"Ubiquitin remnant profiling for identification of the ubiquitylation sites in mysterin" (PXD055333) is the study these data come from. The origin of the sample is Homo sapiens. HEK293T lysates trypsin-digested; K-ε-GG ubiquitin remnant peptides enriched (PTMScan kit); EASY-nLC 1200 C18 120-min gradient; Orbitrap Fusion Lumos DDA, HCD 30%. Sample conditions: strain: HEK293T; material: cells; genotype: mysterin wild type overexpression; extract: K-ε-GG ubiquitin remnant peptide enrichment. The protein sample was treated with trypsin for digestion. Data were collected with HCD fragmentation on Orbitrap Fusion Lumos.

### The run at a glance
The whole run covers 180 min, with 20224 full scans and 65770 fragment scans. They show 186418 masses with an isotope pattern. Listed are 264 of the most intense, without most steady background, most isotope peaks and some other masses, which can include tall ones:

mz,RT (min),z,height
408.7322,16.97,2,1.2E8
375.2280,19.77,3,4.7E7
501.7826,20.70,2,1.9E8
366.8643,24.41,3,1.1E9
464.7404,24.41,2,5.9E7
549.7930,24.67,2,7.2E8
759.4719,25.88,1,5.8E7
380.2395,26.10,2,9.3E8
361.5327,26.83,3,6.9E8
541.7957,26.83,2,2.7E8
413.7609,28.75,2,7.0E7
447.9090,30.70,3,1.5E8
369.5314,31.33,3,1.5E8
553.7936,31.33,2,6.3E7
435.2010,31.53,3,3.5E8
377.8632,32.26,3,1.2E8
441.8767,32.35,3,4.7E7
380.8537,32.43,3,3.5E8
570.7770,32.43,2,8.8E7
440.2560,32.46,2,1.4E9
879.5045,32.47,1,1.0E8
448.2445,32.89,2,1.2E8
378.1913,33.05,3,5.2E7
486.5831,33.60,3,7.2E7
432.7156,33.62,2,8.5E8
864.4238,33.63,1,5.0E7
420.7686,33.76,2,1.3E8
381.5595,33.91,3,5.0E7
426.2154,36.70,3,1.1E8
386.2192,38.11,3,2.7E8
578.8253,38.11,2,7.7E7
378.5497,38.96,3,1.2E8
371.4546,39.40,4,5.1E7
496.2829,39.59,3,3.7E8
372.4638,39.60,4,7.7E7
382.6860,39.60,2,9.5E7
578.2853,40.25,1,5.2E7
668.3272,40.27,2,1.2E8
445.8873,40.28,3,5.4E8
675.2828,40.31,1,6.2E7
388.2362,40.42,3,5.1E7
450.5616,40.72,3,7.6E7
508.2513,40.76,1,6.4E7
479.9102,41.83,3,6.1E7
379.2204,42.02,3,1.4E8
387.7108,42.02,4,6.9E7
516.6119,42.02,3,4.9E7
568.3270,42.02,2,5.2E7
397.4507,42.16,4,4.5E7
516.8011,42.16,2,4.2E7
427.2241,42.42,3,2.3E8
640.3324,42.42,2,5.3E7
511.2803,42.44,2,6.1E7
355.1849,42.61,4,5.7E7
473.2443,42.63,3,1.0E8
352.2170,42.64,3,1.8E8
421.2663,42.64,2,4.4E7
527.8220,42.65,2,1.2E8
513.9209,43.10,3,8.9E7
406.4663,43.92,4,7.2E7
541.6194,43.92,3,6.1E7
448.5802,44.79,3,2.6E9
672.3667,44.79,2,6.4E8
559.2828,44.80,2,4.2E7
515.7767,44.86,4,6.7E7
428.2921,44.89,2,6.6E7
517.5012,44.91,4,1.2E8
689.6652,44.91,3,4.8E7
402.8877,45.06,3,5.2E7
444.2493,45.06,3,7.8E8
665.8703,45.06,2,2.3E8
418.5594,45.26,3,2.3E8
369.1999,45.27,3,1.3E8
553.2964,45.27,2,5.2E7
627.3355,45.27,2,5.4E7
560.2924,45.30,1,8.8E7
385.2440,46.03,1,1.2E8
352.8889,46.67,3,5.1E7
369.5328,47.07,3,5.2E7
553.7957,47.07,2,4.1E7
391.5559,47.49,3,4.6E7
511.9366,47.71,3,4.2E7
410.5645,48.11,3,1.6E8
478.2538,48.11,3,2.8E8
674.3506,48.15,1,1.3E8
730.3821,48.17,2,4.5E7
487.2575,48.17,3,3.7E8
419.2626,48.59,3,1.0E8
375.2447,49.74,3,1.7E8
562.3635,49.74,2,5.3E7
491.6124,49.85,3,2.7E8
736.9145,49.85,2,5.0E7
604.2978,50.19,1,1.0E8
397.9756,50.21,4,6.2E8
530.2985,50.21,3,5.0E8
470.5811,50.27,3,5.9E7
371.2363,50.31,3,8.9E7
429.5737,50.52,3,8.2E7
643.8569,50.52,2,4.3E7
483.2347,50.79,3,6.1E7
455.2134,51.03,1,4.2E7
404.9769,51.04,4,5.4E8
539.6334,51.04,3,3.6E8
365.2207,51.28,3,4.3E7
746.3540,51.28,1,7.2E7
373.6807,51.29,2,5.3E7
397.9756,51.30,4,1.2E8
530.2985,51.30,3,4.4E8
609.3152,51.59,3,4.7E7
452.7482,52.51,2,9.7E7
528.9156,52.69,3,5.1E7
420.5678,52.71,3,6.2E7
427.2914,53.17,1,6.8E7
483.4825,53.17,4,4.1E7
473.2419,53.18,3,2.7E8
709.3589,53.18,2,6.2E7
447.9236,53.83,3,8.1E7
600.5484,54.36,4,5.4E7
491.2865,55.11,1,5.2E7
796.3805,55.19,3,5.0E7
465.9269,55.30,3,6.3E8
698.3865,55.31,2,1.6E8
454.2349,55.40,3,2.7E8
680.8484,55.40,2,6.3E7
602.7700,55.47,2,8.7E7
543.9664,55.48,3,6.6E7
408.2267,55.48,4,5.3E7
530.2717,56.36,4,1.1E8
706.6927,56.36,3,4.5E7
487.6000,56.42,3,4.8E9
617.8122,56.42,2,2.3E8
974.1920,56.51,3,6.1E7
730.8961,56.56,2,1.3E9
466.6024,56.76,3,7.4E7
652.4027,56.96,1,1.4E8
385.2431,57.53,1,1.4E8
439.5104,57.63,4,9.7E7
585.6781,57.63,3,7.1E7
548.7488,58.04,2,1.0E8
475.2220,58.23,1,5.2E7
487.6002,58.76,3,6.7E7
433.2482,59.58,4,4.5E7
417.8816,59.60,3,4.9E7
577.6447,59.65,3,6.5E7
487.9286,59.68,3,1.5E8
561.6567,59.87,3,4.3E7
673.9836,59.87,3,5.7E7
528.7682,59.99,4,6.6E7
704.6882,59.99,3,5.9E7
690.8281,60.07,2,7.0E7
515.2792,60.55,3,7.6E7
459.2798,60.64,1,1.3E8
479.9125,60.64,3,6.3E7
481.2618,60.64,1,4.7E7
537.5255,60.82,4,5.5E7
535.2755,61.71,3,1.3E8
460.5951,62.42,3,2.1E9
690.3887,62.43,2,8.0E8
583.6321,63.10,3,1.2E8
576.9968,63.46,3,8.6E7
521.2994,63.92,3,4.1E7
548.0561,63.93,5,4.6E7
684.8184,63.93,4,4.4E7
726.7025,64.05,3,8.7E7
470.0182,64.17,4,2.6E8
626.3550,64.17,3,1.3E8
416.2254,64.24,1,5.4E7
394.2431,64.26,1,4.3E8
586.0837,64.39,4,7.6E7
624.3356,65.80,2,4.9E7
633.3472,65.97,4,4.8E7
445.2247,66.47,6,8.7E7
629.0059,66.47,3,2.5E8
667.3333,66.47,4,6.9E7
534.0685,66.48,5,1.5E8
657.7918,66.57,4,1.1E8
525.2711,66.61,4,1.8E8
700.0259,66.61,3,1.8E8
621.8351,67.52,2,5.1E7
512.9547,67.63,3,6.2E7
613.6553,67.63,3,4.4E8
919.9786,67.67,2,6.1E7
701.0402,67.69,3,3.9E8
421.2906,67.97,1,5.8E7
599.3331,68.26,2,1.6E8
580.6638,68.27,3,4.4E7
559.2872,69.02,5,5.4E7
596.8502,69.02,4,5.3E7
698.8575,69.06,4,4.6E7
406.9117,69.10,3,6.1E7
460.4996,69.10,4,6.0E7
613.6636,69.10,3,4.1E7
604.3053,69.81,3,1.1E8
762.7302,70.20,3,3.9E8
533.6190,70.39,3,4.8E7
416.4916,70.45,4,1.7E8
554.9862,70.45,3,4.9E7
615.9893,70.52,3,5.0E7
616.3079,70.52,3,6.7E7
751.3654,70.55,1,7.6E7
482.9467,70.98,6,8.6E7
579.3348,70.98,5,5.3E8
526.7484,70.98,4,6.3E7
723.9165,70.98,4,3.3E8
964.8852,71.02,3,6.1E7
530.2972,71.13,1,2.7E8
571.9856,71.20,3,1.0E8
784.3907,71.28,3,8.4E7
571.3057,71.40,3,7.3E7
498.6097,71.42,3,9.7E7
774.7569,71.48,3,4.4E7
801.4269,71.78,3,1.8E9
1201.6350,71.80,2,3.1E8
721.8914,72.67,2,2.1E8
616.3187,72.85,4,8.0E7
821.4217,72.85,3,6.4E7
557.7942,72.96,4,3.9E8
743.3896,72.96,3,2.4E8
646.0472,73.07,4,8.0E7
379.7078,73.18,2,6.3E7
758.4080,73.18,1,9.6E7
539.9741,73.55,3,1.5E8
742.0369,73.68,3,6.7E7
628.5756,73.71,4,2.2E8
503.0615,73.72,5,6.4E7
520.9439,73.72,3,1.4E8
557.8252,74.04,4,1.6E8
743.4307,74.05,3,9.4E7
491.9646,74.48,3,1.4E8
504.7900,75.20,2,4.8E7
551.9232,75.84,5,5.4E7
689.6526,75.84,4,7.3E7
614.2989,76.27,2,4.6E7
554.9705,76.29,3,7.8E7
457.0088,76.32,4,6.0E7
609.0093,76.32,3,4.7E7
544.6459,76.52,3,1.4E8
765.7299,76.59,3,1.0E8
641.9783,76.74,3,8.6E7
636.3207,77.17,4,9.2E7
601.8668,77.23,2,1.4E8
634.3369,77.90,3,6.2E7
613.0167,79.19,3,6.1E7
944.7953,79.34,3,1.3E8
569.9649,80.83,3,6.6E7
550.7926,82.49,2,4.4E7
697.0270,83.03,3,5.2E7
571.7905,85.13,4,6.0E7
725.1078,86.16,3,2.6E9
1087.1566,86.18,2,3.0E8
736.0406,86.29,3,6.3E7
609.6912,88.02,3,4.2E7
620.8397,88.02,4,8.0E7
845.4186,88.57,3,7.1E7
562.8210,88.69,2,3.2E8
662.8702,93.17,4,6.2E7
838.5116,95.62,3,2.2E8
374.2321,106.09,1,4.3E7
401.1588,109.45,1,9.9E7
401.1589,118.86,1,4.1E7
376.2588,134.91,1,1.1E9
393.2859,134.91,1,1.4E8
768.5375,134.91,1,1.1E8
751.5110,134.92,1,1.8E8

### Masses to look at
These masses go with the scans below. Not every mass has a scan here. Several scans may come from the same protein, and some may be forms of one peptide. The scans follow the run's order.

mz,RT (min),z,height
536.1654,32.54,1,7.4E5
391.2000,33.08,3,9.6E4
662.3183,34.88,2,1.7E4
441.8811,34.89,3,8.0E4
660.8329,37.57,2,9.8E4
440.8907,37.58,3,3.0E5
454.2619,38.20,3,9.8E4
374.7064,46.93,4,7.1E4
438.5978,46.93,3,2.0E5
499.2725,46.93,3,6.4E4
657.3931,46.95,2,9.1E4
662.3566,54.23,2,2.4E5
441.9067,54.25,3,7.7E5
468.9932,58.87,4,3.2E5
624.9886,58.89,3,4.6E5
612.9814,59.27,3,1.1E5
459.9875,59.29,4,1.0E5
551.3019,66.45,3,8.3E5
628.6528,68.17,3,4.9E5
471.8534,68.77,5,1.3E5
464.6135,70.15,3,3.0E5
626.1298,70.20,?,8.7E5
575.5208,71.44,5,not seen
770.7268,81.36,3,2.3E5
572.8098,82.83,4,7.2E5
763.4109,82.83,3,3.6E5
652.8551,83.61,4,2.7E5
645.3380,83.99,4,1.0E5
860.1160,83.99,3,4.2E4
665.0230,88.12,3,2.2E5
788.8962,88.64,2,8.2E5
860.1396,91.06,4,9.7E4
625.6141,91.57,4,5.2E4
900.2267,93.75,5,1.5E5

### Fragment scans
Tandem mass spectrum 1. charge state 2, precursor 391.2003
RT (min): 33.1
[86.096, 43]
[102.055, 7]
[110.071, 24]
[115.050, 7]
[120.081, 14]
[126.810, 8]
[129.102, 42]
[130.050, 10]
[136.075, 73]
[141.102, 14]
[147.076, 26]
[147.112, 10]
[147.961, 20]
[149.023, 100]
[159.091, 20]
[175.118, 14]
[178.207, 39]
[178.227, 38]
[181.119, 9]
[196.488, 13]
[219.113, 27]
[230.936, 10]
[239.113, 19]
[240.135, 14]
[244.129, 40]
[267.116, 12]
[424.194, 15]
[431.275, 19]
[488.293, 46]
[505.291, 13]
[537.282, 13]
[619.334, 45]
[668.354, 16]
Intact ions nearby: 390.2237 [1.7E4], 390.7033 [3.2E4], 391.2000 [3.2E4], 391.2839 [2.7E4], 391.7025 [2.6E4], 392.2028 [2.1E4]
Peptide call: unknown

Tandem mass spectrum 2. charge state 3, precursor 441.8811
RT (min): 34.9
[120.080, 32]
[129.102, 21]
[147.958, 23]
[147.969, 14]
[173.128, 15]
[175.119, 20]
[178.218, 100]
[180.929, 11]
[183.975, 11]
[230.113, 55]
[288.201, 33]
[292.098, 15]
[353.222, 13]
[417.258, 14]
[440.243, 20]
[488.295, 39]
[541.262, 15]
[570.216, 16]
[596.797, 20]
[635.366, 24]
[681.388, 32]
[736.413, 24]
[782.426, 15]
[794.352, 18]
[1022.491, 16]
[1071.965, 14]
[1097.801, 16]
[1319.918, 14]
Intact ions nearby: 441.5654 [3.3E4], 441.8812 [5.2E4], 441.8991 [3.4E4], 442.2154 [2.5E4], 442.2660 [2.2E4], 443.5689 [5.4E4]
Peptide call: QGGESETFAK(+114.04)R (confidence 0.99)
From: Mothers against decapentaplegic homolog 4 (SMAD4, Q13485)
Matched peaks:
[120.080, 32] (F immonium)
[129.102, 21] (n/a)
[147.958, 23] (n/a)
[147.969, 14] (n/a)
[173.128, 15] (n/a)
[175.119, 20] (y1)
[178.218, 100] (n/a)
[180.929, 11] (n/a)
[183.975, 11] (n/a)
[230.113, 55] (n/a)
[288.201, 33] (n/a)
[292.098, 15] (n/a)
[353.222, 13] (n/a)
[417.258, 14] (y2)
[440.243, 20] (n/a)
[488.295, 39] (y3)
[541.262, 15] (n/a)
[570.216, 16] (b6-H2O)
[596.797, 20] (n/a)
[635.366, 24] (y4)
[681.388, 32] (n/a)
[736.413, 24] (y5)
[782.426, 15] (n/a)
[794.352, 18] (n/a)
[1022.491, 16] (n/a)
[1071.965, 14] (n/a)
[1097.801, 16] (n/a)
[1319.918, 14] (n/a)

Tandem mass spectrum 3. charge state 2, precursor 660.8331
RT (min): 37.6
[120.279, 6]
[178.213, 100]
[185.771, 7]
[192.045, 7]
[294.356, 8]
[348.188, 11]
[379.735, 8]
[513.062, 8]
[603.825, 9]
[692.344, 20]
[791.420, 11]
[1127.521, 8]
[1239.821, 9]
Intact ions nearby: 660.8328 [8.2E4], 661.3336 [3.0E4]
Peptide call: TGEK(+114.04)VC(+57.02)ALGGSK (confidence 0.90)
From: WD repeat-containing protein 1 (WDR1, O75083)
Matched peaks:
[120.279, 6] (n/a)
[178.213, 100] (n/a)
[185.771, 7] (n/a)
[192.045, 7] (n/a)
[294.356, 8] (n/a)
[348.188, 11] (y4)
[379.735, 8] (n/a)
[513.062, 8] (n/a)
[603.825, 9] (n/a)
[692.344, 20] (y7)
[791.420, 11] (y8)
[1127.521, 8] (n/a)
[1239.821, 9] (n/a)

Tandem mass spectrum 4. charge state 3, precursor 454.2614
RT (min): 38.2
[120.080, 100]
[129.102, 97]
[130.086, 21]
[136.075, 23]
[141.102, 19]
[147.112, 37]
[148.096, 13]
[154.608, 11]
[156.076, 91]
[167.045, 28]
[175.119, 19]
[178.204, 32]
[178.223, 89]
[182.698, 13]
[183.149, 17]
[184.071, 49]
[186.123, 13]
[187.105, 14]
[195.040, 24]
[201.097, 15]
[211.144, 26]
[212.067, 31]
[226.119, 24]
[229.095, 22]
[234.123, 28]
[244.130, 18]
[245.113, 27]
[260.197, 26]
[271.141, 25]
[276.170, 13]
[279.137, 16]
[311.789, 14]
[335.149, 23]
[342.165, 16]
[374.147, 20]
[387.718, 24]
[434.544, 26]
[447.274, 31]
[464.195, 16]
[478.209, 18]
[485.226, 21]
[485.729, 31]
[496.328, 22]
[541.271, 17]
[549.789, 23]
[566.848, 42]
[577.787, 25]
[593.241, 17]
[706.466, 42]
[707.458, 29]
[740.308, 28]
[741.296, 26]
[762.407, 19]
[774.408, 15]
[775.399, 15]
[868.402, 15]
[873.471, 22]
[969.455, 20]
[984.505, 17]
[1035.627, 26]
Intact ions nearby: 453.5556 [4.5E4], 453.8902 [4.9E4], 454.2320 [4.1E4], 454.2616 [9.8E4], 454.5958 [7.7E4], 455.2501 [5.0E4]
Peptide call: NNPSK(+114.04)PLHVIK (confidence 0.99)
From: WD repeat-containing protein 1 (WDR1, O75083)
Matched peaks:
[120.080, 100] (n/a)
[129.102, 97] (y1-H2O)
[130.086, 21] (y1-NH3)
[136.075, 23] (n/a)
[141.102, 19] (n/a)
[147.112, 37] (y1)
[148.096, 13] (n/a)
[154.608, 11] (n/a)
[156.076, 91] (n/a)
[167.045, 28] (n/a)
[175.119, 19] (n/a)
[178.204, 32] (n/a)
[178.223, 89] (n/a)
[182.698, 13] (n/a)
[183.149, 17] (n/a)
[184.071, 49] (n/a)
[186.123, 13] (n/a)
[187.105, 14] (n/a)
[195.040, 24] (n/a)
[201.097, 15] (a2)
[211.144, 26] (n/a)
[212.067, 31] (b2-NH3)
[226.119, 24] (n/a)
[229.095, 22] (b2)
[234.123, 28] (n/a)
[244.130, 18] (n/a)
[245.113, 27] (n/a)
[260.197, 26] (y2)
[271.141, 25] (n/a)
[276.170, 13] (n/a)
[279.137, 16] (n/a)
[311.789, 14] (n/a)
[335.149, 23] (n/a)
[342.165, 16] (n/a)
[374.147, 20] (n/a)
[387.718, 24] (n/a)
[434.544, 26] (n/a)
[447.274, 31] (n/a)
[464.195, 16] (n/a)
[478.209, 18] (n/a)
[485.226, 21] (n/a)
[485.729, 31] (n/a)
[496.328, 22] (y4)
[541.271, 17] (n/a)
[549.789, 23] (n/a)
[566.848, 42] (y9^2)
[577.787, 25] (n/a)
[593.241, 17] (n/a)
[706.466, 42] (y6)
[707.458, 29] (n/a)
[740.308, 28] (n/a)
[741.296, 26] (n/a)
[762.407, 19] (n/a)
[774.408, 15] (n/a)
[775.399, 15] (n/a)
[868.402, 15] (n/a)
[873.471, 22] (n/a)
[969.455, 20] (n/a)
[984.505, 17] (b8-H2O)
[1035.627, 26] (y8)

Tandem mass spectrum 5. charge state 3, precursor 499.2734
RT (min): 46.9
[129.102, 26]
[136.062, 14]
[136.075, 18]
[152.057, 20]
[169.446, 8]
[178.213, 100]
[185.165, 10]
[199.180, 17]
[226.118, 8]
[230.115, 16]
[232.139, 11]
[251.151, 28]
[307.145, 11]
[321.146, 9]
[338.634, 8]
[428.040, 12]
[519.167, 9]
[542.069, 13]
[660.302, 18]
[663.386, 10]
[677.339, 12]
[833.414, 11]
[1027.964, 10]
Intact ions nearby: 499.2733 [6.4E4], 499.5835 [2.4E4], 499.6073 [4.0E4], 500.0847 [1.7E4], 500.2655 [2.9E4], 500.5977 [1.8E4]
Peptide call: LHIGK(+114.04)GVQLEC(+57.02)K (confidence 0.90)
From: Mothers against decapentaplegic homolog 4 (SMAD4, Q13485)
Matched peaks:
[129.102, 26] (y1-H2O)
[136.062, 14] (n/a)
[136.075, 18] (n/a)
[152.057, 20] (n/a)
[169.446, 8] (n/a)
[178.213, 100] (n/a)
[185.165, 10] (n/a)
[199.180, 17] (n/a)
[226.118, 8] (n/a)
[230.115, 16] (n/a)
[232.139, 11] (n/a)
[251.151, 28] (b2)
[307.145, 11] (y2)
[321.146, 9] (n/a)
[338.634, 8] (n/a)
[428.040, 12] (n/a)
[519.167, 9] (n/a)
[542.069, 13] (n/a)
[660.302, 18] (y5-NH3)
[663.386, 10] (b5)
[677.339, 12] (y5)
[833.414, 11] (y7)
[1027.964, 10] (n/a)

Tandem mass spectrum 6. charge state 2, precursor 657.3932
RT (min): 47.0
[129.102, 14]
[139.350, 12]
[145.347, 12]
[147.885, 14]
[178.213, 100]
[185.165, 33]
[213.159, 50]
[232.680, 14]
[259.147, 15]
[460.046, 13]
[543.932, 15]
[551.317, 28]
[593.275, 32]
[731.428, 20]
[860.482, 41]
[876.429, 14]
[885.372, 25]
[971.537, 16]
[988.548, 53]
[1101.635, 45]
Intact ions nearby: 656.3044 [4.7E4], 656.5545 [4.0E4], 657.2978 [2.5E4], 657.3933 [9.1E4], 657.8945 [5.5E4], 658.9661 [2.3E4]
Peptide call: VLIQEK(+114.04)TQLK (confidence 0.85)
From: Isoleucine--tRNA ligase, cytoplasmic (IARS1, P41252)
Matched peaks:
[129.102, 14] (y1-H2O)
[139.350, 12] (n/a)
[145.347, 12] (n/a)
[147.885, 14] (n/a)
[178.213, 100] (n/a)
[185.165, 33] (a2)
[213.159, 50] (b2)
[232.680, 14] (n/a)
[259.147, 15] (n/a)
[460.046, 13] (n/a)
[543.932, 15] (n/a)
[551.317, 28] (y8^2)
[593.275, 32] (n/a)
[731.428, 20] (y5)
[860.482, 41] (y6)
[876.429, 14] (n/a)
[885.372, 25] (n/a)
[971.537, 16] (n/a)
[988.548, 53] (y7)
[1101.635, 45] (y8)

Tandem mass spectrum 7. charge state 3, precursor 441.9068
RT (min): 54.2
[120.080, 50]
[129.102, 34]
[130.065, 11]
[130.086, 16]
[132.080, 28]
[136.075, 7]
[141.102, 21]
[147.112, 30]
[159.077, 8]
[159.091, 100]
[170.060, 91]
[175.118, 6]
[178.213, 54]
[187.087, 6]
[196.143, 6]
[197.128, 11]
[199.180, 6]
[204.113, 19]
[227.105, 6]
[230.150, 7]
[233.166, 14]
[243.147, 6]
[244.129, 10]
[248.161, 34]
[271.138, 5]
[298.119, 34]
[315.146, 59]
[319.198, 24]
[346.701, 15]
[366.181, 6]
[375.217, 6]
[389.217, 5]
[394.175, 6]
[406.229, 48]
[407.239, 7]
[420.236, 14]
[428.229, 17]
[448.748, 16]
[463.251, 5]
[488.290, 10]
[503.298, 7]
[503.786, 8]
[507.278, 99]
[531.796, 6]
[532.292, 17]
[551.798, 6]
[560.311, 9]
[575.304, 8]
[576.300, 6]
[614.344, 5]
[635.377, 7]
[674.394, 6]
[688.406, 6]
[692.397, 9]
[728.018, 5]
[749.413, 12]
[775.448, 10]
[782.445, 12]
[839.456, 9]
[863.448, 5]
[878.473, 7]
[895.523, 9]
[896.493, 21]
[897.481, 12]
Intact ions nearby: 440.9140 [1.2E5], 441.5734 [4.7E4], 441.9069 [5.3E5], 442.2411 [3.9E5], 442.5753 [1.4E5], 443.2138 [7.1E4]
Peptide call: WQIFK(+114.04)TSATK (confidence 0.99)
From: ADP-ribosylation factor-like protein 1 (ARL1, P40616)
Matched peaks:
[120.080, 50] (F immonium)
[129.102, 34] (y1-H2O)
[130.065, 11] (n/a)
[130.086, 16] (y1-NH3)
[132.080, 28] (n/a)
[136.075, 7] (n/a)
[141.102, 21] (n/a)
[147.112, 30] (y1)
[159.077, 8] (int SA)
[159.091, 100] (W immonium)
[170.060, 91] (n/a)
[175.118, 6] (n/a)
[178.213, 54] (n/a)
[187.087, 6] (n/a)
[196.143, 6] (n/a)
[197.128, 11] (n/a)
[199.180, 6] (n/a)
[204.113, 19] (n/a)
[227.105, 6] (n/a)
[230.150, 7] (y2-H2O)
[233.166, 14] (n/a)
[243.147, 6] (n/a)
[244.129, 10] (n/a)
[248.161, 34] (y2)
[271.138, 5] (n/a)
[298.119, 34] (b2-NH3)
[315.146, 59] (b2)
[319.198, 24] (y3)
[346.701, 15] (n/a)
[366.181, 6] (n/a)
[375.217, 6] (y6^2)
[389.217, 5] (int QIF)
[394.175, 6] (n/a)
[406.229, 48] (y4)
[407.239, 7] (n/a)
[420.236, 14] (n/a)
[428.229, 17] (b3)
[448.748, 16] (y7^2)
[463.251, 5] (n/a)
[488.290, 10] (n/a)
[503.298, 7] (int IFK(+114.04))
[503.786, 8] (n/a)
[507.278, 99] (y5)
[531.796, 6] (n/a)
[532.292, 17] (n/a)
[551.798, 6] (n/a)
[560.311, 9] (y9-H2O^2)
[575.304, 8] (b4)
[576.300, 6] (n/a)
[614.344, 5] (n/a)
[635.377, 7] (n/a)
[674.394, 6] (n/a)
[688.406, 6] (n/a)
[692.397, 9] (n/a)
[728.018, 5] (n/a)
[749.413, 12] (y6)
[775.448, 10] (n/a)
[782.445, 12] (n/a)
[839.456, 9] (n/a)
[863.448, 5] (n/a)
[878.473, 7] (y7-H2O)
[895.523, 9] (n/a)
[896.493, 21] (y7)
[897.481, 12] (n/a)

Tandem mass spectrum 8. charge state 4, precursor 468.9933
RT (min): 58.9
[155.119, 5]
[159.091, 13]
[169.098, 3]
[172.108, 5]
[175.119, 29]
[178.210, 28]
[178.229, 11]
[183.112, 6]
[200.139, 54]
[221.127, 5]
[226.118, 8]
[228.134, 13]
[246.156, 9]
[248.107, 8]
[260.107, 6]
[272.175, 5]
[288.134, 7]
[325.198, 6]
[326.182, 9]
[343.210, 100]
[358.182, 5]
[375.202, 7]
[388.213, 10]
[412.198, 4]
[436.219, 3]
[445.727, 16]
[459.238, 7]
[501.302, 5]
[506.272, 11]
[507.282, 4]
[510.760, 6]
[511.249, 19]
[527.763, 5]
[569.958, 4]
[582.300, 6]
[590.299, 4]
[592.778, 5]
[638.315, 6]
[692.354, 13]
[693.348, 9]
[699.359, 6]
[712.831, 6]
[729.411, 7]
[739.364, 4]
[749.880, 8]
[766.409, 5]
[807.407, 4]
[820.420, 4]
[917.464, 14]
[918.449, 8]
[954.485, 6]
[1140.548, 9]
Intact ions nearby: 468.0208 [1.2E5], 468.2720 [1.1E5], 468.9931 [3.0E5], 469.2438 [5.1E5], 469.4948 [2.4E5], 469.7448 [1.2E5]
Peptide call: NLFTK(+114.04)THPQWYPAR (confidence 0.99)
From: Very-long-chain enoyl-CoA reductase (TECR, Q9NZ01)
Matched peaks:
[155.119, 5] (n/a)
[159.091, 13] (W immonium)
[169.098, 3] (int PA)
[172.108, 5] (y3^2)
[175.119, 29] (y1)
[178.210, 28] (n/a)
[178.229, 11] (n/a)
[183.112, 6] (n/a)
[200.139, 54] (a2)
[221.127, 5] (n/a)
[226.118, 8] (int PQ)
[228.134, 13] (b2)
[246.156, 9] (y2)
[248.107, 8] (n/a)
[260.107, 6] (n/a)
[272.175, 5] (n/a)
[288.134, 7] (n/a)
[325.198, 6] (y3-H2O)
[326.182, 9] (y3-NH3)
[343.210, 100] (y3)
[358.182, 5] (n/a)
[375.202, 7] (b3)
[388.213, 10] (n/a)
[412.198, 4] (int PQW)
[436.219, 3] (n/a)
[445.727, 16] (n/a)
[459.238, 7] (y7^2)
[501.302, 5] (n/a)
[506.272, 11] (y4)
[507.282, 4] (n/a)
[510.760, 6] (n/a)
[511.249, 19] (n/a)
[527.763, 5] (y8^2)
[569.958, 4] (n/a)
[582.300, 6] (b9-H2O^2)
[590.299, 4] (n/a)
[592.778, 5] (n/a)
[638.315, 6] (n/a)
[692.354, 13] (y5)
[693.348, 9] (n/a)
[699.359, 6] (y10^2)
[712.831, 6] (n/a)
[729.411, 7] (n/a)
[739.364, 4] (n/a)
[749.880, 8] (y11^2)
[766.409, 5] (n/a)
[807.407, 4] (n/a)
[820.420, 4] (y6)
[917.464, 14] (y7)
[918.449, 8] (n/a)
[954.485, 6] (n/a)
[1140.548, 9] (n/a)

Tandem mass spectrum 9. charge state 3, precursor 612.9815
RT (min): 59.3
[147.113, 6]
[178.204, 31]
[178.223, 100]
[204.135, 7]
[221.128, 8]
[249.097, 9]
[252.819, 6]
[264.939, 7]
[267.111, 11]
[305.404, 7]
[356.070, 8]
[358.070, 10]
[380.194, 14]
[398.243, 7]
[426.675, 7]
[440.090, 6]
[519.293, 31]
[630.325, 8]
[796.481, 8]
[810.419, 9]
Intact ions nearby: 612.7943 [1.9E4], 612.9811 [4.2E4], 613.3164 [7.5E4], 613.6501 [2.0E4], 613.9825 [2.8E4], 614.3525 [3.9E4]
Peptide call: EHLLK(+114.04)YEYQPFAGK (confidence 0.90)
From: WD repeat-containing protein 1 (WDR1, O75083)
Matched peaks:
[147.113, 6] (y1)
[178.204, 31] (n/a)
[178.223, 100] (n/a)
[204.135, 7] (y2)
[221.128, 8] (n/a)
[249.097, 9] (b2-H2O)
[252.819, 6] (n/a)
[264.939, 7] (n/a)
[267.111, 11] (b2)
[305.404, 7] (n/a)
[356.070, 8] (n/a)
[358.070, 10] (n/a)
[380.194, 14] (b3)
[398.243, 7] (n/a)
[426.675, 7] (n/a)
[440.090, 6] (n/a)
[519.293, 31] (y5)
[630.325, 8] (y6-NH3)
[796.481, 8] (n/a)
[810.419, 9] (y7)

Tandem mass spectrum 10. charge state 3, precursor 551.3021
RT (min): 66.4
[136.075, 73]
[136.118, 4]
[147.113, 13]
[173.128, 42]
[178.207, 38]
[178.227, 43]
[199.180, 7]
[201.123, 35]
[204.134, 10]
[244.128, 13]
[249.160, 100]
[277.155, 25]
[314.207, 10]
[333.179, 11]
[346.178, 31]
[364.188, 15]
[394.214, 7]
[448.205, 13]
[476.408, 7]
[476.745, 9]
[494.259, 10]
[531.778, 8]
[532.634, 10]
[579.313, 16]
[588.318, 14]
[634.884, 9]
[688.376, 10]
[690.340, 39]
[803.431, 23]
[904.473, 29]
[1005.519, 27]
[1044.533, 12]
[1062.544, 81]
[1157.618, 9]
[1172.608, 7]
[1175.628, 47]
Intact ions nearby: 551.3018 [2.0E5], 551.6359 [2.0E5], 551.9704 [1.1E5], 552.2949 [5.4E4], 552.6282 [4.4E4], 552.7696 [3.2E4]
Peptide call: LYSILGTTLK(+114.04)DEGK (confidence 0.99)
From: WD repeat-containing protein 1 (WDR1, O75083)
Matched peaks:
[136.075, 73] (Y immonium)
[136.118, 4] (n/a)
[147.113, 13] (y1)
[173.128, 42] (int SI-CO)
[178.207, 38] (n/a)
[178.227, 43] (n/a)
[199.180, 7] (n/a)
[201.123, 35] (int SI)
[204.134, 10] (y2)
[244.128, 13] (n/a)
[249.160, 100] (a2)
[277.155, 25] (b2)
[314.207, 10] (int SIL)
[333.179, 11] (y3)
[346.178, 31] (b3-H2O)
[364.188, 15] (b3)
[394.214, 7] (n/a)
[448.205, 13] (y4)
[476.408, 7] (n/a)
[476.745, 9] (n/a)
[494.259, 10] (y8-H2O^2)
[531.778, 8] (y9^2)
[532.634, 10] (n/a)
[579.313, 16] (y10-H2O^2)
[588.318, 14] (y10^2)
[634.884, 9] (n/a)
[688.376, 10] (y12^2)
[690.340, 39] (y5)
[803.431, 23] (y6)
[904.473, 29] (y7)
[1005.519, 27] (y8)
[1044.533, 12] (y9-H2O)
[1062.544, 81] (y9)
[1157.618, 9] (y10-H2O)
[1172.608, 7] (n/a)
[1175.628, 47] (y10)

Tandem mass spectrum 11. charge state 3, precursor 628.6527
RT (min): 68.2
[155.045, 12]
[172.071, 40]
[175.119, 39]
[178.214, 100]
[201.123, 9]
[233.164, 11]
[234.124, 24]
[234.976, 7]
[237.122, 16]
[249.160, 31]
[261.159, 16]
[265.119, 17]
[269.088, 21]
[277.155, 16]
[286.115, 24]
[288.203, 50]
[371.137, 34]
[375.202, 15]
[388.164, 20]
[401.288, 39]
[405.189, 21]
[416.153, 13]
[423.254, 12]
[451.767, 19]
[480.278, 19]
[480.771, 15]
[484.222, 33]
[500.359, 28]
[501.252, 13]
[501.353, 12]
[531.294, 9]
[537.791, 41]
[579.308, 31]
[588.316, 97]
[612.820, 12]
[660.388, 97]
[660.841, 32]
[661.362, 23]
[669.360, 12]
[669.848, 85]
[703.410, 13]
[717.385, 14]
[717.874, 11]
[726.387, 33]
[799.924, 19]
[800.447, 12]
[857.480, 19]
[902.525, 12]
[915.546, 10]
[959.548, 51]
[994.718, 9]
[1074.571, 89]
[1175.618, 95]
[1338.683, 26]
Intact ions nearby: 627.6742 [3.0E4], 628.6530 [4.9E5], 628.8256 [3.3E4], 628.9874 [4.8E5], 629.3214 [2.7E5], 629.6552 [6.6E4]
Peptide call: GNNFLYTN(+0.98)GK(+114.04)C(+57.02)VILR (confidence 0.90)
From: WD repeat-containing protein 1 (WDR1, O75083)
Matched peaks:
[155.045, 12] (b2-NH3)
[172.071, 40] (b2)
[175.119, 39] (y1)
[178.214, 100] (n/a)
[201.123, 9] (n/a)
[233.164, 11] (int FL-CO)
[234.124, 24] (n/a)
[234.976, 7] (n/a)
[237.122, 16] (int YT-CO)
[249.160, 31] (int LY-CO)
[261.159, 16] (int FL)
[265.119, 17] (int YT)
[269.088, 21] (b3-NH3)
[277.155, 16] (int LY)
[286.115, 24] (b3)
[288.203, 50] (y2)
[371.137, 34] (n/a)
[375.202, 15] (int NFL)
[388.164, 20] (n/a)
[401.288, 39] (y3)
[405.189, 21] (n/a)
[416.153, 13] (b4-NH3)
[423.254, 12] (n/a)
[451.767, 19] (y6^2)
[480.278, 19] (y7^2)
[480.771, 15] (n/a)
[484.222, 33] (n/a)
[500.359, 28] (y4)
[501.252, 13] (n/a)
[501.353, 12] (n/a)
[531.294, 9] (n/a)
[537.791, 41] (y8^2)
[579.308, 31] (y9-H2O^2)
[588.316, 97] (y9^2)
[612.820, 12] (n/a)
[660.388, 97] (y5)
[660.841, 32] (y10-H2O^2)
[661.362, 23] (n/a)
[669.360, 12] (n/a)
[669.848, 85] (y10^2)
[703.410, 13] (n/a)
[717.385, 14] (y11-H2O^2)
[717.874, 11] (y11-NH3^2)
[726.387, 33] (y11^2)
[799.924, 19] (y12^2)
[800.447, 12] (n/a)
[857.480, 19] (n/a)
[902.525, 12] (y6)
[915.546, 10] (n/a)
[959.548, 51] (y7)
[994.718, 9] (n/a)
[1074.571, 89] (y8)
[1175.618, 95] (y9)
[1338.683, 26] (y10)

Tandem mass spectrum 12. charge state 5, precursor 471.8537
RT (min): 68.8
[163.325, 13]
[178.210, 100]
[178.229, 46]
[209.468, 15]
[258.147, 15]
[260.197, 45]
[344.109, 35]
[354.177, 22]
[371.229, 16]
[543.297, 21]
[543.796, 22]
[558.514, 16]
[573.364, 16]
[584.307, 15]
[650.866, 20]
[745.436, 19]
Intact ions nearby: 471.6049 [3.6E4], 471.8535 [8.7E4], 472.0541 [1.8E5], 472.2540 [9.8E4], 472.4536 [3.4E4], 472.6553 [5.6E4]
Peptide call: EK(+114.04)LC(+57.02)FLDKVEPHATIAEIK (confidence 0.45) or EKLC(+57.02)FLDK(+114.04)VEPHATIAEIK (confidence 0.15)
From: Very-long-chain enoyl-CoA reductase (TECR, Q9NZ01), if the peptide is right
Matched peaks (best match):
[163.325, 13] (n/a)
[178.210, 100] (n/a)
[178.229, 46] (n/a)
[209.468, 15] (n/a)
[258.147, 15] (n/a)
[260.197, 45] (y2)
[344.109, 35] (n/a)
[354.177, 22] (b2-H2O)
[371.229, 16] (y3-H2O)
[543.297, 21] (n/a)
[543.796, 22] (n/a)
[558.514, 16] (n/a)
[573.364, 16] (y5)
[584.307, 15] (n/a)
[650.866, 20] (n/a)
[745.436, 19] (y7)

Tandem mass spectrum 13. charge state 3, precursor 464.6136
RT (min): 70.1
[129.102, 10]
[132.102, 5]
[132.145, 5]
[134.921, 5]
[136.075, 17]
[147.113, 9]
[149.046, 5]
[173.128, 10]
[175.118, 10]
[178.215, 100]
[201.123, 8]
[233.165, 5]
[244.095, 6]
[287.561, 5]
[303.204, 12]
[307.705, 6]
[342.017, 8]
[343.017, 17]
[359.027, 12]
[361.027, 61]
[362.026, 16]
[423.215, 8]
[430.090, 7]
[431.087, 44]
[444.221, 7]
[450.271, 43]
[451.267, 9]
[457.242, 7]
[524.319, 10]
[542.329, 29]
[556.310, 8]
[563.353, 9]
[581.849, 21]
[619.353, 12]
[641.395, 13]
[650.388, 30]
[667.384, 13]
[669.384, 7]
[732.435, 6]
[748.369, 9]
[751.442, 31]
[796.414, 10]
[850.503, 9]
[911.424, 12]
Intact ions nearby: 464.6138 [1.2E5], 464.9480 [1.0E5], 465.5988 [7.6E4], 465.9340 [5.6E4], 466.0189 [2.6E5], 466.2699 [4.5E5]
Peptide call: LK(+114.04)SVVTSIFGVK (confidence 0.99)
From: Isoleucine--tRNA ligase, cytoplasmic (IARS1, P41252)
Matched peaks:
[129.102, 10] (y1-H2O)
[132.102, 5] (n/a)
[132.145, 5] (n/a)
[134.921, 5] (n/a)
[136.075, 17] (n/a)
[147.113, 9] (y1)
[149.046, 5] (n/a)
[173.128, 10] (n/a)
[175.118, 10] (n/a)
[178.215, 100] (n/a)
[201.123, 8] (n/a)
[233.165, 5] (n/a)
[244.095, 6] (n/a)
[287.561, 5] (n/a)
[303.204, 12] (y3)
[307.705, 6] (n/a)
[342.017, 8] (n/a)
[343.017, 17] (n/a)
[359.027, 12] (n/a)
[361.027, 61] (n/a)
[362.026, 16] (n/a)
[423.215, 8] (n/a)
[430.090, 7] (n/a)
[431.087, 44] (n/a)
[444.221, 7] (n/a)
[450.271, 43] (y4)
[451.267, 9] (n/a)
[457.242, 7] (n/a)
[524.319, 10] (b4-H2O)
[542.329, 29] (b4)
[556.310, 8] (n/a)
[563.353, 9] (y5)
[581.849, 21] (n/a)
[619.353, 12] (n/a)
[641.395, 13] (b5)
[650.388, 30] (y6)
[667.384, 13] (n/a)
[669.384, 7] (n/a)
[732.435, 6] (n/a)
[748.369, 9] (n/a)
[751.442, 31] (y7)
[796.414, 10] (n/a)
[850.503, 9] (y8)
[911.424, 12] (n/a)

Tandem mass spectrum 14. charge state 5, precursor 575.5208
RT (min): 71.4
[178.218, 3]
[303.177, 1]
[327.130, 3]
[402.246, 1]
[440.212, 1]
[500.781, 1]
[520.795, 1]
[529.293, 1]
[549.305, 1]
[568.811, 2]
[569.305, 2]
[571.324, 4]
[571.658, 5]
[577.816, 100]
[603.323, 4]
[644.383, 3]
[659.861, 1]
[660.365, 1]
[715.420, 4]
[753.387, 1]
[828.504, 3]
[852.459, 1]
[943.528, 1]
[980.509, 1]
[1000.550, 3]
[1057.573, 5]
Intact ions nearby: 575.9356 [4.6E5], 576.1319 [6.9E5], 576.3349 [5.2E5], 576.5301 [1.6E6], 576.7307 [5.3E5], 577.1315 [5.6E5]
Peptide call: not identified

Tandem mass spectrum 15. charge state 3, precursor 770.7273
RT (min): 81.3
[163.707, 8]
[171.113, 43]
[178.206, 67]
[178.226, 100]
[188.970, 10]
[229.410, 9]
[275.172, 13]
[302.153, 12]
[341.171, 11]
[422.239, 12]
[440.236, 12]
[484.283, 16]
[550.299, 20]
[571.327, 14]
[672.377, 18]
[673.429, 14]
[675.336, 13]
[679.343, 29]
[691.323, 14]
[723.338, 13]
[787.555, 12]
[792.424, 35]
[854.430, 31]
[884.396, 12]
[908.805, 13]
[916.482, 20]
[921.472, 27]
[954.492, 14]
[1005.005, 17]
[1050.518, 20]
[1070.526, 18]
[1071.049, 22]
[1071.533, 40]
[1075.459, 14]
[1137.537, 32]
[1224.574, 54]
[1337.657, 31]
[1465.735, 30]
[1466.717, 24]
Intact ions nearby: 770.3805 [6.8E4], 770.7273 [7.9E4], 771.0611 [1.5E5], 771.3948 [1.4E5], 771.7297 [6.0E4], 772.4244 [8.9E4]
Peptide call: AVMTSIK(+114.04)QLSSEELEQFQK (confidence 0.99)
From: Isoleucine--tRNA ligase, cytoplasmic (IARS1, P41252)
Matched peaks:
[163.707, 8] (n/a)
[171.113, 43] (b2)
[178.206, 67] (n/a)
[178.226, 100] (n/a)
[188.970, 10] (n/a)
[229.410, 9] (n/a)
[275.172, 13] (y2)
[302.153, 12] (b3)
[341.171, 11] (n/a)
[422.239, 12] (y3)
[440.236, 12] (n/a)
[484.283, 16] (n/a)
[550.299, 20] (y4)
[571.327, 14] (n/a)
[672.377, 18] (n/a)
[673.429, 14] (n/a)
[675.336, 13] (n/a)
[679.343, 29] (y5)
[691.323, 14] (n/a)
[723.338, 13] (n/a)
[787.555, 12] (n/a)
[792.424, 35] (y6)
[854.430, 31] (y13^2)
[884.396, 12] (n/a)
[908.805, 13] (n/a)
[916.482, 20] (n/a)
[921.472, 27] (y7)
[954.492, 14] (y15^2)
[1005.005, 17] (y16^2)
[1050.518, 20] (y8)
[1070.526, 18] (y17^2)
[1071.049, 22] (n/a)
[1071.533, 40] (n/a)
[1075.459, 14] (n/a)
[1137.537, 32] (y9)
[1224.574, 54] (y10)
[1337.657, 31] (y11)
[1465.735, 30] (n/a)
[1466.717, 24] (n/a)

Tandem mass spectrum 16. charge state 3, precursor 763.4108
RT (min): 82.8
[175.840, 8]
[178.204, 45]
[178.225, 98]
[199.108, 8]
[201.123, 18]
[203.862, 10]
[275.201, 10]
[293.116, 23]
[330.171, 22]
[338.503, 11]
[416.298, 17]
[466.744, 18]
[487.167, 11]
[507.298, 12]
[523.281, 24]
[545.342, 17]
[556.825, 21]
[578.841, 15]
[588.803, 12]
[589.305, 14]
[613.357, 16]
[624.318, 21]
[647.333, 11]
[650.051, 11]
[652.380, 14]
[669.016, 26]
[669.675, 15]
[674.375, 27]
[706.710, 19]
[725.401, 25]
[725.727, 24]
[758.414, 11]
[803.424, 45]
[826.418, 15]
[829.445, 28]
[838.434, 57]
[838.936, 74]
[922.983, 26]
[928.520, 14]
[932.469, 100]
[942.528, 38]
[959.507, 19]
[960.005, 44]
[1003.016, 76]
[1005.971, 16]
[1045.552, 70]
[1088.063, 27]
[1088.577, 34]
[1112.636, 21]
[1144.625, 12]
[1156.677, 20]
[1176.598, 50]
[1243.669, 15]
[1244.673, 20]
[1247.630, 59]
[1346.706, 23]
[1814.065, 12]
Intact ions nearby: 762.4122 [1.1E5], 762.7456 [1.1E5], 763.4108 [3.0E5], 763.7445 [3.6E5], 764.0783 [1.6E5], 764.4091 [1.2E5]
Peptide call: IGISK(+114.04)SELVAMLEEEELRK (confidence 0.99)
From: ADP-ribosylation factor-like protein 1 (ARL1, P40616)
Matched peaks:
[175.840, 8] (n/a)
[178.204, 45] (n/a)
[178.225, 98] (n/a)
[199.108, 8] (n/a)
[201.123, 18] (int IS)
[203.862, 10] (n/a)
[275.201, 10] (n/a)
[293.116, 23] (n/a)
[330.171, 22] (n/a)
[338.503, 11] (n/a)
[416.298, 17] (y3)
[466.744, 18] (y7^2)
[487.167, 11] (n/a)
[507.298, 12] (n/a)
[523.281, 24] (y8^2)
[545.342, 17] (y4)
[556.825, 21] (b10^2)
[578.841, 15] (n/a)
[588.803, 12] (y9^2)
[589.305, 14] (y9^2+i)
[613.357, 16] (b5)
[624.318, 21] (y10^2)
[647.333, 11] (n/a)
[650.051, 11] (n/a)
[652.380, 14] (n/a)
[669.016, 26] (y16^3)
[669.675, 15] (n/a)
[674.375, 27] (y5)
[706.710, 19] (y17^3)
[725.401, 25] (n/a)
[725.727, 24] (n/a)
[758.414, 11] (n/a)
[803.424, 45] (y6)
[826.418, 15] (n/a)
[829.445, 28] (b7)
[838.434, 57] (y14^2)
[838.936, 74] (y14^2+i)
[922.983, 26] (n/a)
[928.520, 14] (n/a)
[932.469, 100] (y7)
[942.528, 38] (b8)
[959.507, 19] (y15^2)
[960.005, 44] (y15^2+i)
[1003.016, 76] (y16^2)
[1005.971, 16] (n/a)
[1045.552, 70] (y8)
[1088.063, 27] (y18^2)
[1088.577, 34] (n/a)
[1112.636, 21] (b10)
[1144.625, 12] (n/a)
[1156.677, 20] (n/a)
[1176.598, 50] (y9)
[1243.669, 15] (b11)
[1244.673, 20] (b11+i)
[1247.630, 59] (y10)
[1346.706, 23] (y11)
[1814.065, 12] (n/a)

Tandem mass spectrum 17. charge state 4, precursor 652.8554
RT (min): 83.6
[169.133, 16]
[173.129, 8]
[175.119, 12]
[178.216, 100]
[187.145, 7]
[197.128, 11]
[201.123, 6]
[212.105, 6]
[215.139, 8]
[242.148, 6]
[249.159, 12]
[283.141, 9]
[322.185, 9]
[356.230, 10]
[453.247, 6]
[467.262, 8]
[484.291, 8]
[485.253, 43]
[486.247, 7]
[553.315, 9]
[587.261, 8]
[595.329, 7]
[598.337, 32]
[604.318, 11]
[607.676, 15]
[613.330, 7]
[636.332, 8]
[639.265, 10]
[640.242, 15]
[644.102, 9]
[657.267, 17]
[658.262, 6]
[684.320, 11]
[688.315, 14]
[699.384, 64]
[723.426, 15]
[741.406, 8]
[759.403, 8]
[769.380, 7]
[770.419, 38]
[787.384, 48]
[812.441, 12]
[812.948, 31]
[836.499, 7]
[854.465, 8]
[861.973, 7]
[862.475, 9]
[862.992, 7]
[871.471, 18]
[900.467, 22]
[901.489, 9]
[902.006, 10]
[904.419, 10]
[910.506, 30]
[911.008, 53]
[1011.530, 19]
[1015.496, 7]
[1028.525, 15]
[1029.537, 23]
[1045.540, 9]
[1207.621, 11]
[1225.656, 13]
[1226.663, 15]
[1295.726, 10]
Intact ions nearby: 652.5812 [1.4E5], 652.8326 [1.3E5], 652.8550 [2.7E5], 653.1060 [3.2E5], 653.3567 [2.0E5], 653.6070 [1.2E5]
Peptide call: SLKDEDVLQK(+114.04)LPVGTTATLYFR (confidence 0.99)
From: Very-long-chain enoyl-CoA reductase (TECR, Q9NZ01)
Matched peaks:
[169.133, 16] (int PV-CO)
[173.129, 8] (a2)
[175.119, 12] (y1)
[178.216, 100] (n/a)
[187.145, 7] (int TL-CO)
[197.128, 11] (int PV)
[201.123, 6] (b2)
[212.105, 6] (n/a)
[215.139, 8] (int TL)
[242.148, 6] (int LQ)
[249.159, 12] (n/a)
[283.141, 9] (n/a)
[322.185, 9] (y2)
[356.230, 10] (int K(+114.04)L)
[453.247, 6] (n/a)
[467.262, 8] (n/a)
[484.291, 8] (int LQK(+114.04))
[485.253, 43] (y3)
[486.247, 7] (n/a)
[553.315, 9] (n/a)
[587.261, 8] (n/a)
[595.329, 7] (n/a)
[598.337, 32] (y4)
[604.318, 11] (y11-H2O^2)
[607.676, 15] (n/a)
[613.330, 7] (y11^2)
[636.332, 8] (n/a)
[639.265, 10] (n/a)
[640.242, 15] (n/a)
[644.102, 9] (n/a)
[657.267, 17] (n/a)
[658.262, 6] (n/a)
[684.320, 11] (n/a)
[688.315, 14] (b6)
[699.384, 64] (y5)
[723.426, 15] (n/a)
[741.406, 8] (n/a)
[759.403, 8] (n/a)
[769.380, 7] (b7-H2O)
[770.419, 38] (y6)
[787.384, 48] (b7)
[812.441, 12] (n/a)
[812.948, 31] (n/a)
[836.499, 7] (n/a)
[854.465, 8] (n/a)
[861.973, 7] (n/a)
[862.475, 9] (n/a)
[862.992, 7] (n/a)
[871.471, 18] (y7)
[900.467, 22] (b8)
[901.489, 9] (n/a)
[902.006, 10] (n/a)
[904.419, 10] (n/a)
[910.506, 30] (n/a)
[911.008, 53] (n/a)
[1011.530, 19] (y9-H2O)
[1015.496, 7] (n/a)
[1028.525, 15] (b9)
[1029.537, 23] (y9)
[1045.540, 9] (n/a)
[1207.621, 11] (n/a)
[1225.656, 13] (y11)
[1226.663, 15] (y11+i)
[1295.726, 10] (n/a)

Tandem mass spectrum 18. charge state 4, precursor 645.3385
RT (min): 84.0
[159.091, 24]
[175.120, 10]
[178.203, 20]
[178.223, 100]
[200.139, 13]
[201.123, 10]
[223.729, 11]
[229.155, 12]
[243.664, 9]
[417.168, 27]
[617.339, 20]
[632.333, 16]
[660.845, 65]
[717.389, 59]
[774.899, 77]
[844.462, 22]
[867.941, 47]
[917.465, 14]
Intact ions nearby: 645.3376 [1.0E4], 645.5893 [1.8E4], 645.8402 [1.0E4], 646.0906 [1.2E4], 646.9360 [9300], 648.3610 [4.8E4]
Peptide call: NLK(+114.04)FQVWDLGGQTSIRPYWR (confidence 0.90)
From: ADP-ribosylation factor-like protein 1 (ARL1, P40616)
Matched peaks:
[159.091, 24] (W immonium)
[175.120, 10] (y1)
[178.203, 20] (n/a)
[178.223, 100] (n/a)
[200.139, 13] (a2)
[201.123, 10] (int SI)
[223.729, 11] (n/a)
[229.155, 12] (n/a)
[243.664, 9] (n/a)
[417.168, 27] (n/a)
[617.339, 20] (b4)
[632.333, 16] (y10^2)
[660.845, 65] (y11^2)
[717.389, 59] (y12^2)
[774.899, 77] (y13^2)
[844.462, 22] (b6)
[867.941, 47] (y14^2)
[917.465, 14] (y15^2)

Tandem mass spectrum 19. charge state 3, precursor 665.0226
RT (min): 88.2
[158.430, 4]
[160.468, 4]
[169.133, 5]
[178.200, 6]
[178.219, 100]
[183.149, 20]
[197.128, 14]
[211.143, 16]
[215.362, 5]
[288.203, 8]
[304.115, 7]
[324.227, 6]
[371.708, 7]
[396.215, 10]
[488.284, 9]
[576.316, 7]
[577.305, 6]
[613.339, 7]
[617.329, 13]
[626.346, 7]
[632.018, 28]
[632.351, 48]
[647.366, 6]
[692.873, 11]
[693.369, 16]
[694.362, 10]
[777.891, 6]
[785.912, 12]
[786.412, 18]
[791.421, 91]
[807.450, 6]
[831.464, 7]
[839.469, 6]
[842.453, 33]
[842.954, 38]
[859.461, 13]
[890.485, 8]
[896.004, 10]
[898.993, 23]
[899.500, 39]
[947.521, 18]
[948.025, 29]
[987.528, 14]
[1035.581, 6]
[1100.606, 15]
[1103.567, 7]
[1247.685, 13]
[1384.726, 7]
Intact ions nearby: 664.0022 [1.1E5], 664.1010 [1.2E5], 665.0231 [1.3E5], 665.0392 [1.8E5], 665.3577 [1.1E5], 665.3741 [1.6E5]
Peptide call: SDTPLIYK(+114.04)AVPSWFVR (confidence 0.90)
From: Isoleucine--tRNA ligase, cytoplasmic (IARS1, P41252)
Matched peaks:
[158.430, 4] (n/a)
[160.468, 4] (n/a)
[169.133, 5] (n/a)
[178.200, 6] (n/a)
[178.219, 100] (n/a)
[183.149, 20] (n/a)
[197.128, 14] (n/a)
[211.143, 16] (n/a)
[215.362, 5] (n/a)
[288.203, 8] (n/a)
[304.115, 7] (b3)
[324.227, 6] (n/a)
[371.708, 7] (n/a)
[396.215, 10] (y6^2)
[488.284, 9] (n/a)
[576.316, 7] (n/a)
[577.305, 6] (n/a)
[613.339, 7] (n/a)
[617.329, 13] (n/a)
[626.346, 7] (n/a)
[632.018, 28] (n/a)
[632.351, 48] (n/a)
[647.366, 6] (n/a)
[692.873, 11] (n/a)
[693.369, 16] (n/a)
[694.362, 10] (y5)
[777.891, 6] (b13-H2O^2)
[785.912, 12] (n/a)
[786.412, 18] (n/a)
[791.421, 91] (y6)
[807.450, 6] (n/a)
[831.464, 7] (n/a)
[839.469, 6] (n/a)
[842.453, 33] (n/a)
[842.954, 38] (n/a)
[859.461, 13] (n/a)
[890.485, 8] (y7)
[896.004, 10] (y14^2)
[898.993, 23] (n/a)
[899.500, 39] (n/a)
[947.521, 18] (n/a)
[948.025, 29] (n/a)
[987.528, 14] (n/a)
[1035.581, 6] (n/a)
[1100.606, 15] (n/a)
[1103.567, 7] (b9)
[1247.685, 13] (n/a)
[1384.726, 7] (n/a)

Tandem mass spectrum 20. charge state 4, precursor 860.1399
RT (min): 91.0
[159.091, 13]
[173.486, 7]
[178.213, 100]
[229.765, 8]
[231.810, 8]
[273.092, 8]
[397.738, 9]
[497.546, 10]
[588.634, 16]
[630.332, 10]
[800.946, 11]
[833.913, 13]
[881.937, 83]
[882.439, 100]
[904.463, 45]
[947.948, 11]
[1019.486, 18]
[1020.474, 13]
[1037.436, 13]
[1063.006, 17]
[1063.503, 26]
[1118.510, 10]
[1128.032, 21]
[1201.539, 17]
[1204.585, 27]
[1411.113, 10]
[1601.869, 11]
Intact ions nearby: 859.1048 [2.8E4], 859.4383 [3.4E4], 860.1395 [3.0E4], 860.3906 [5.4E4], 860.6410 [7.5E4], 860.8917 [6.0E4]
Peptide call: ISEVFDC(+57.02)WFESGSMPYAQVHYPFENK(+114.04)R (confidence 0.60)
From: Isoleucine--tRNA ligase, cytoplasmic (IARS1, P41252), if the peptide is right
Matched peaks:
[159.091, 13] (W immonium)
[173.486, 7] (n/a)
[178.213, 100] (n/a)
[229.765, 8] (n/a)
[231.810, 8] (n/a)
[273.092, 8] (n/a)
[397.738, 9] (n/a)
[497.546, 10] (n/a)
[588.634, 16] (n/a)
[630.332, 10] (n/a)
[800.946, 11] (n/a)
[833.913, 13] (n/a)
[881.937, 83] (y13^2)
[882.439, 100] (y13^2+i)
[904.463, 45] (y6)
[947.948, 11] (n/a)
[1019.486, 18] (y16^2)
[1020.474, 13] (n/a)
[1037.436, 13] (b8)
[1063.006, 17] (y17^2)
[1063.503, 26] (y17^2+i)
[1118.510, 10] (y18-H2O^2)
[1128.032, 21] (n/a)
[1201.539, 17] (n/a)
[1204.585, 27] (y8)
[1411.113, 10] (n/a)
[1601.869, 11] (n/a)

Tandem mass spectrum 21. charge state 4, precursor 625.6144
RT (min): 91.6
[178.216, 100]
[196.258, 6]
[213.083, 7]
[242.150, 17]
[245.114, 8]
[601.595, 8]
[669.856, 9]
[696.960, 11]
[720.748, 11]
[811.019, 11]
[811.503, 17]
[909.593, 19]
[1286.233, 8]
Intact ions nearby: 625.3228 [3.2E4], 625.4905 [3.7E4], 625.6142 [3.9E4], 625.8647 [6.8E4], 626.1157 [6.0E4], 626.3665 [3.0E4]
Peptide call: IQVPDYYDIIK(+114.04)KPIALNIIR (confidence 0.40) or IQVPDYYDIIKK(+114.04)PIALNIIR (confidence 0.20)
From: Bromodomain adjacent to zinc finger domain protein 1A (BAZ1A, Q9NRL2), if the peptide is right
Matched peaks (best match):
[178.216, 100] (n/a)
[196.258, 6] (n/a)
[213.083, 7] (n/a)
[242.150, 17] (b2)
[245.114, 8] (n/a)
[601.595, 8] (n/a)
[669.856, 9] (n/a)
[696.960, 11] (y11^2)
[720.748, 11] (n/a)
[811.019, 11] (y13^2)
[811.503, 17] (n/a)
[909.593, 19] (y8)
[1286.233, 8] (n/a)

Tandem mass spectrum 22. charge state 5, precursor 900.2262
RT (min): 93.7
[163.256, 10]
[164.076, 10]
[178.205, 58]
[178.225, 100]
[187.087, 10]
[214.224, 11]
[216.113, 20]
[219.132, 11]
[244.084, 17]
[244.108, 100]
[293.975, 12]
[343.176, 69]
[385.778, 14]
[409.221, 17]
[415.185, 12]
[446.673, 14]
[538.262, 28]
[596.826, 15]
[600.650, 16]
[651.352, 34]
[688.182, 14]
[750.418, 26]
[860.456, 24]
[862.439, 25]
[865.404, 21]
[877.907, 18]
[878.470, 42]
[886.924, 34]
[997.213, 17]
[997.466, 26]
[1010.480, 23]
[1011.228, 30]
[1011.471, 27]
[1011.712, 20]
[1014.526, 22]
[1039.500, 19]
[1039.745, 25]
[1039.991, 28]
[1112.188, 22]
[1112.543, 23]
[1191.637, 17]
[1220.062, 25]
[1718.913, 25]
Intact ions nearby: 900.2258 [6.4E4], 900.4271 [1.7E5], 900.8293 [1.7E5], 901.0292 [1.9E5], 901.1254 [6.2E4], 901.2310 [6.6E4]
Peptide call: no confident match

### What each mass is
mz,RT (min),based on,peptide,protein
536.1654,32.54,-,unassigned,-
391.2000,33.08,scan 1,unassigned,-
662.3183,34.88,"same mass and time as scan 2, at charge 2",QGGESETFAK(+114.04)R,SMAD4
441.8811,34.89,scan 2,QGGESETFAK(+114.04)R,SMAD4
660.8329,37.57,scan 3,TGEK(+114.04)VC(+57.02)ALGGSK,WDR1
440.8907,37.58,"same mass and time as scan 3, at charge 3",TGEK(+114.04)VC(+57.02)ALGGSK,WDR1
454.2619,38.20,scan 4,NNPSK(+114.04)PLHVIK,WDR1
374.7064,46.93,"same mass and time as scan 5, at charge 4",LHIGK(+114.04)GVQLEC(+57.02)K,SMAD4
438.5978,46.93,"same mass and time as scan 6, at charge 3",VLIQEK(+114.04)TQLK,IARS1
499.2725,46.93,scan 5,LHIGK(+114.04)GVQLEC(+57.02)K,SMAD4
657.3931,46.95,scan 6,VLIQEK(+114.04)TQLK,IARS1
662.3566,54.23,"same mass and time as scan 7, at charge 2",WQIFK(+114.04)TSATK,ARL1
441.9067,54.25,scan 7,WQIFK(+114.04)TSATK,ARL1
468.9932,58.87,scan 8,NLFTK(+114.04)THPQWYPAR,TECR
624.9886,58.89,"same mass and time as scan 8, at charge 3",NLFTK(+114.04)THPQWYPAR,TECR
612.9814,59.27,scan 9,EHLLK(+114.04)YEYQPFAGK,WDR1
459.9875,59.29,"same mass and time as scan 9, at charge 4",EHLLK(+114.04)YEYQPFAGK,WDR1
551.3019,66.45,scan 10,LYSILGTTLK(+114.04)DEGK,WDR1
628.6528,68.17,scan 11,GNNFLYTN(+0.98)GK(+114.04)C(+57.02)VILR,WDR1
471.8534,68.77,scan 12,EK(+114.04)LC(+57.02)FLDKVEPHATIAEIK (only a guess),"TECR, if the peptide is right"
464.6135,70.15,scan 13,LK(+114.04)SVVTSIFGVK,IARS1
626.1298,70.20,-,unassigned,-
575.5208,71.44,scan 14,unassigned,-
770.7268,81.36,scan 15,AVMTSIK(+114.04)QLSSEELEQFQK,IARS1
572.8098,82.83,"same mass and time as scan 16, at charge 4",IGISK(+114.04)SELVAMLEEEELRK,ARL1
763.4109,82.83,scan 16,IGISK(+114.04)SELVAMLEEEELRK,ARL1
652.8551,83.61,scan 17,SLKDEDVLQK(+114.04)LPVGTTATLYFR,TECR
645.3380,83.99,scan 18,NLK(+114.04)FQVWDLGGQTSIRPYWR,ARL1
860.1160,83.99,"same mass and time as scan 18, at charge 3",NLK(+114.04)FQVWDLGGQTSIRPYWR,ARL1
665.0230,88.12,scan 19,SDTPLIYK(+114.04)AVPSWFVR,IARS1
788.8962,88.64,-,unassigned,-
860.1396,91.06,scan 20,ISEVFDC(+57.02)WFESGSMPYAQVHYPFENK(+114.04)R (uncertain),"IARS1, if the peptide is right"
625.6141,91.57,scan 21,IQVPDYYDIIK(+114.04)KPIALNIIR (only a guess),"BAZ1A, if the peptide is right"
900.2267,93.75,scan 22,unassigned,-

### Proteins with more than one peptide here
- Scans 2 and 5: 2 peptides of Mothers against decapentaplegic homolog 4 (SMAD4, Q13485). These scans cover residues 28-38 and 381-392 of its 552 residues.
- Scans 3, 4, 9, 10 and 11: 5 peptides of WD repeat-containing protein 1 (WDR1, O75083). These scans cover residues 29-43, 91-104, 220-231, 307-317 and 471-484 of its 606 residues.
- Scans 6, 13, 15 and 19: 4 peptides of Isoleucine--tRNA ligase, cytoplasmic (IARS1, P41252). These scans cover residues 403-418, 911-929, 1052-1061 and 1114-1125 of its 1262 residues. Scan 20 may belong here too.
- Scans 7, 16 and 18: 3 peptides of ADP-ribosylation factor-like protein 1 (ARL1, P40616). These scans cover residues 60-79, 100-118 and 153-162 of its 181 residues.
- Scans 8 and 17: 2 peptides of Very-long-chain enoyl-CoA reductase (TECR, Q9NZ01). These scans cover residues 34-47 and 58-79 of its 308 residues. Scan 12 may belong here too.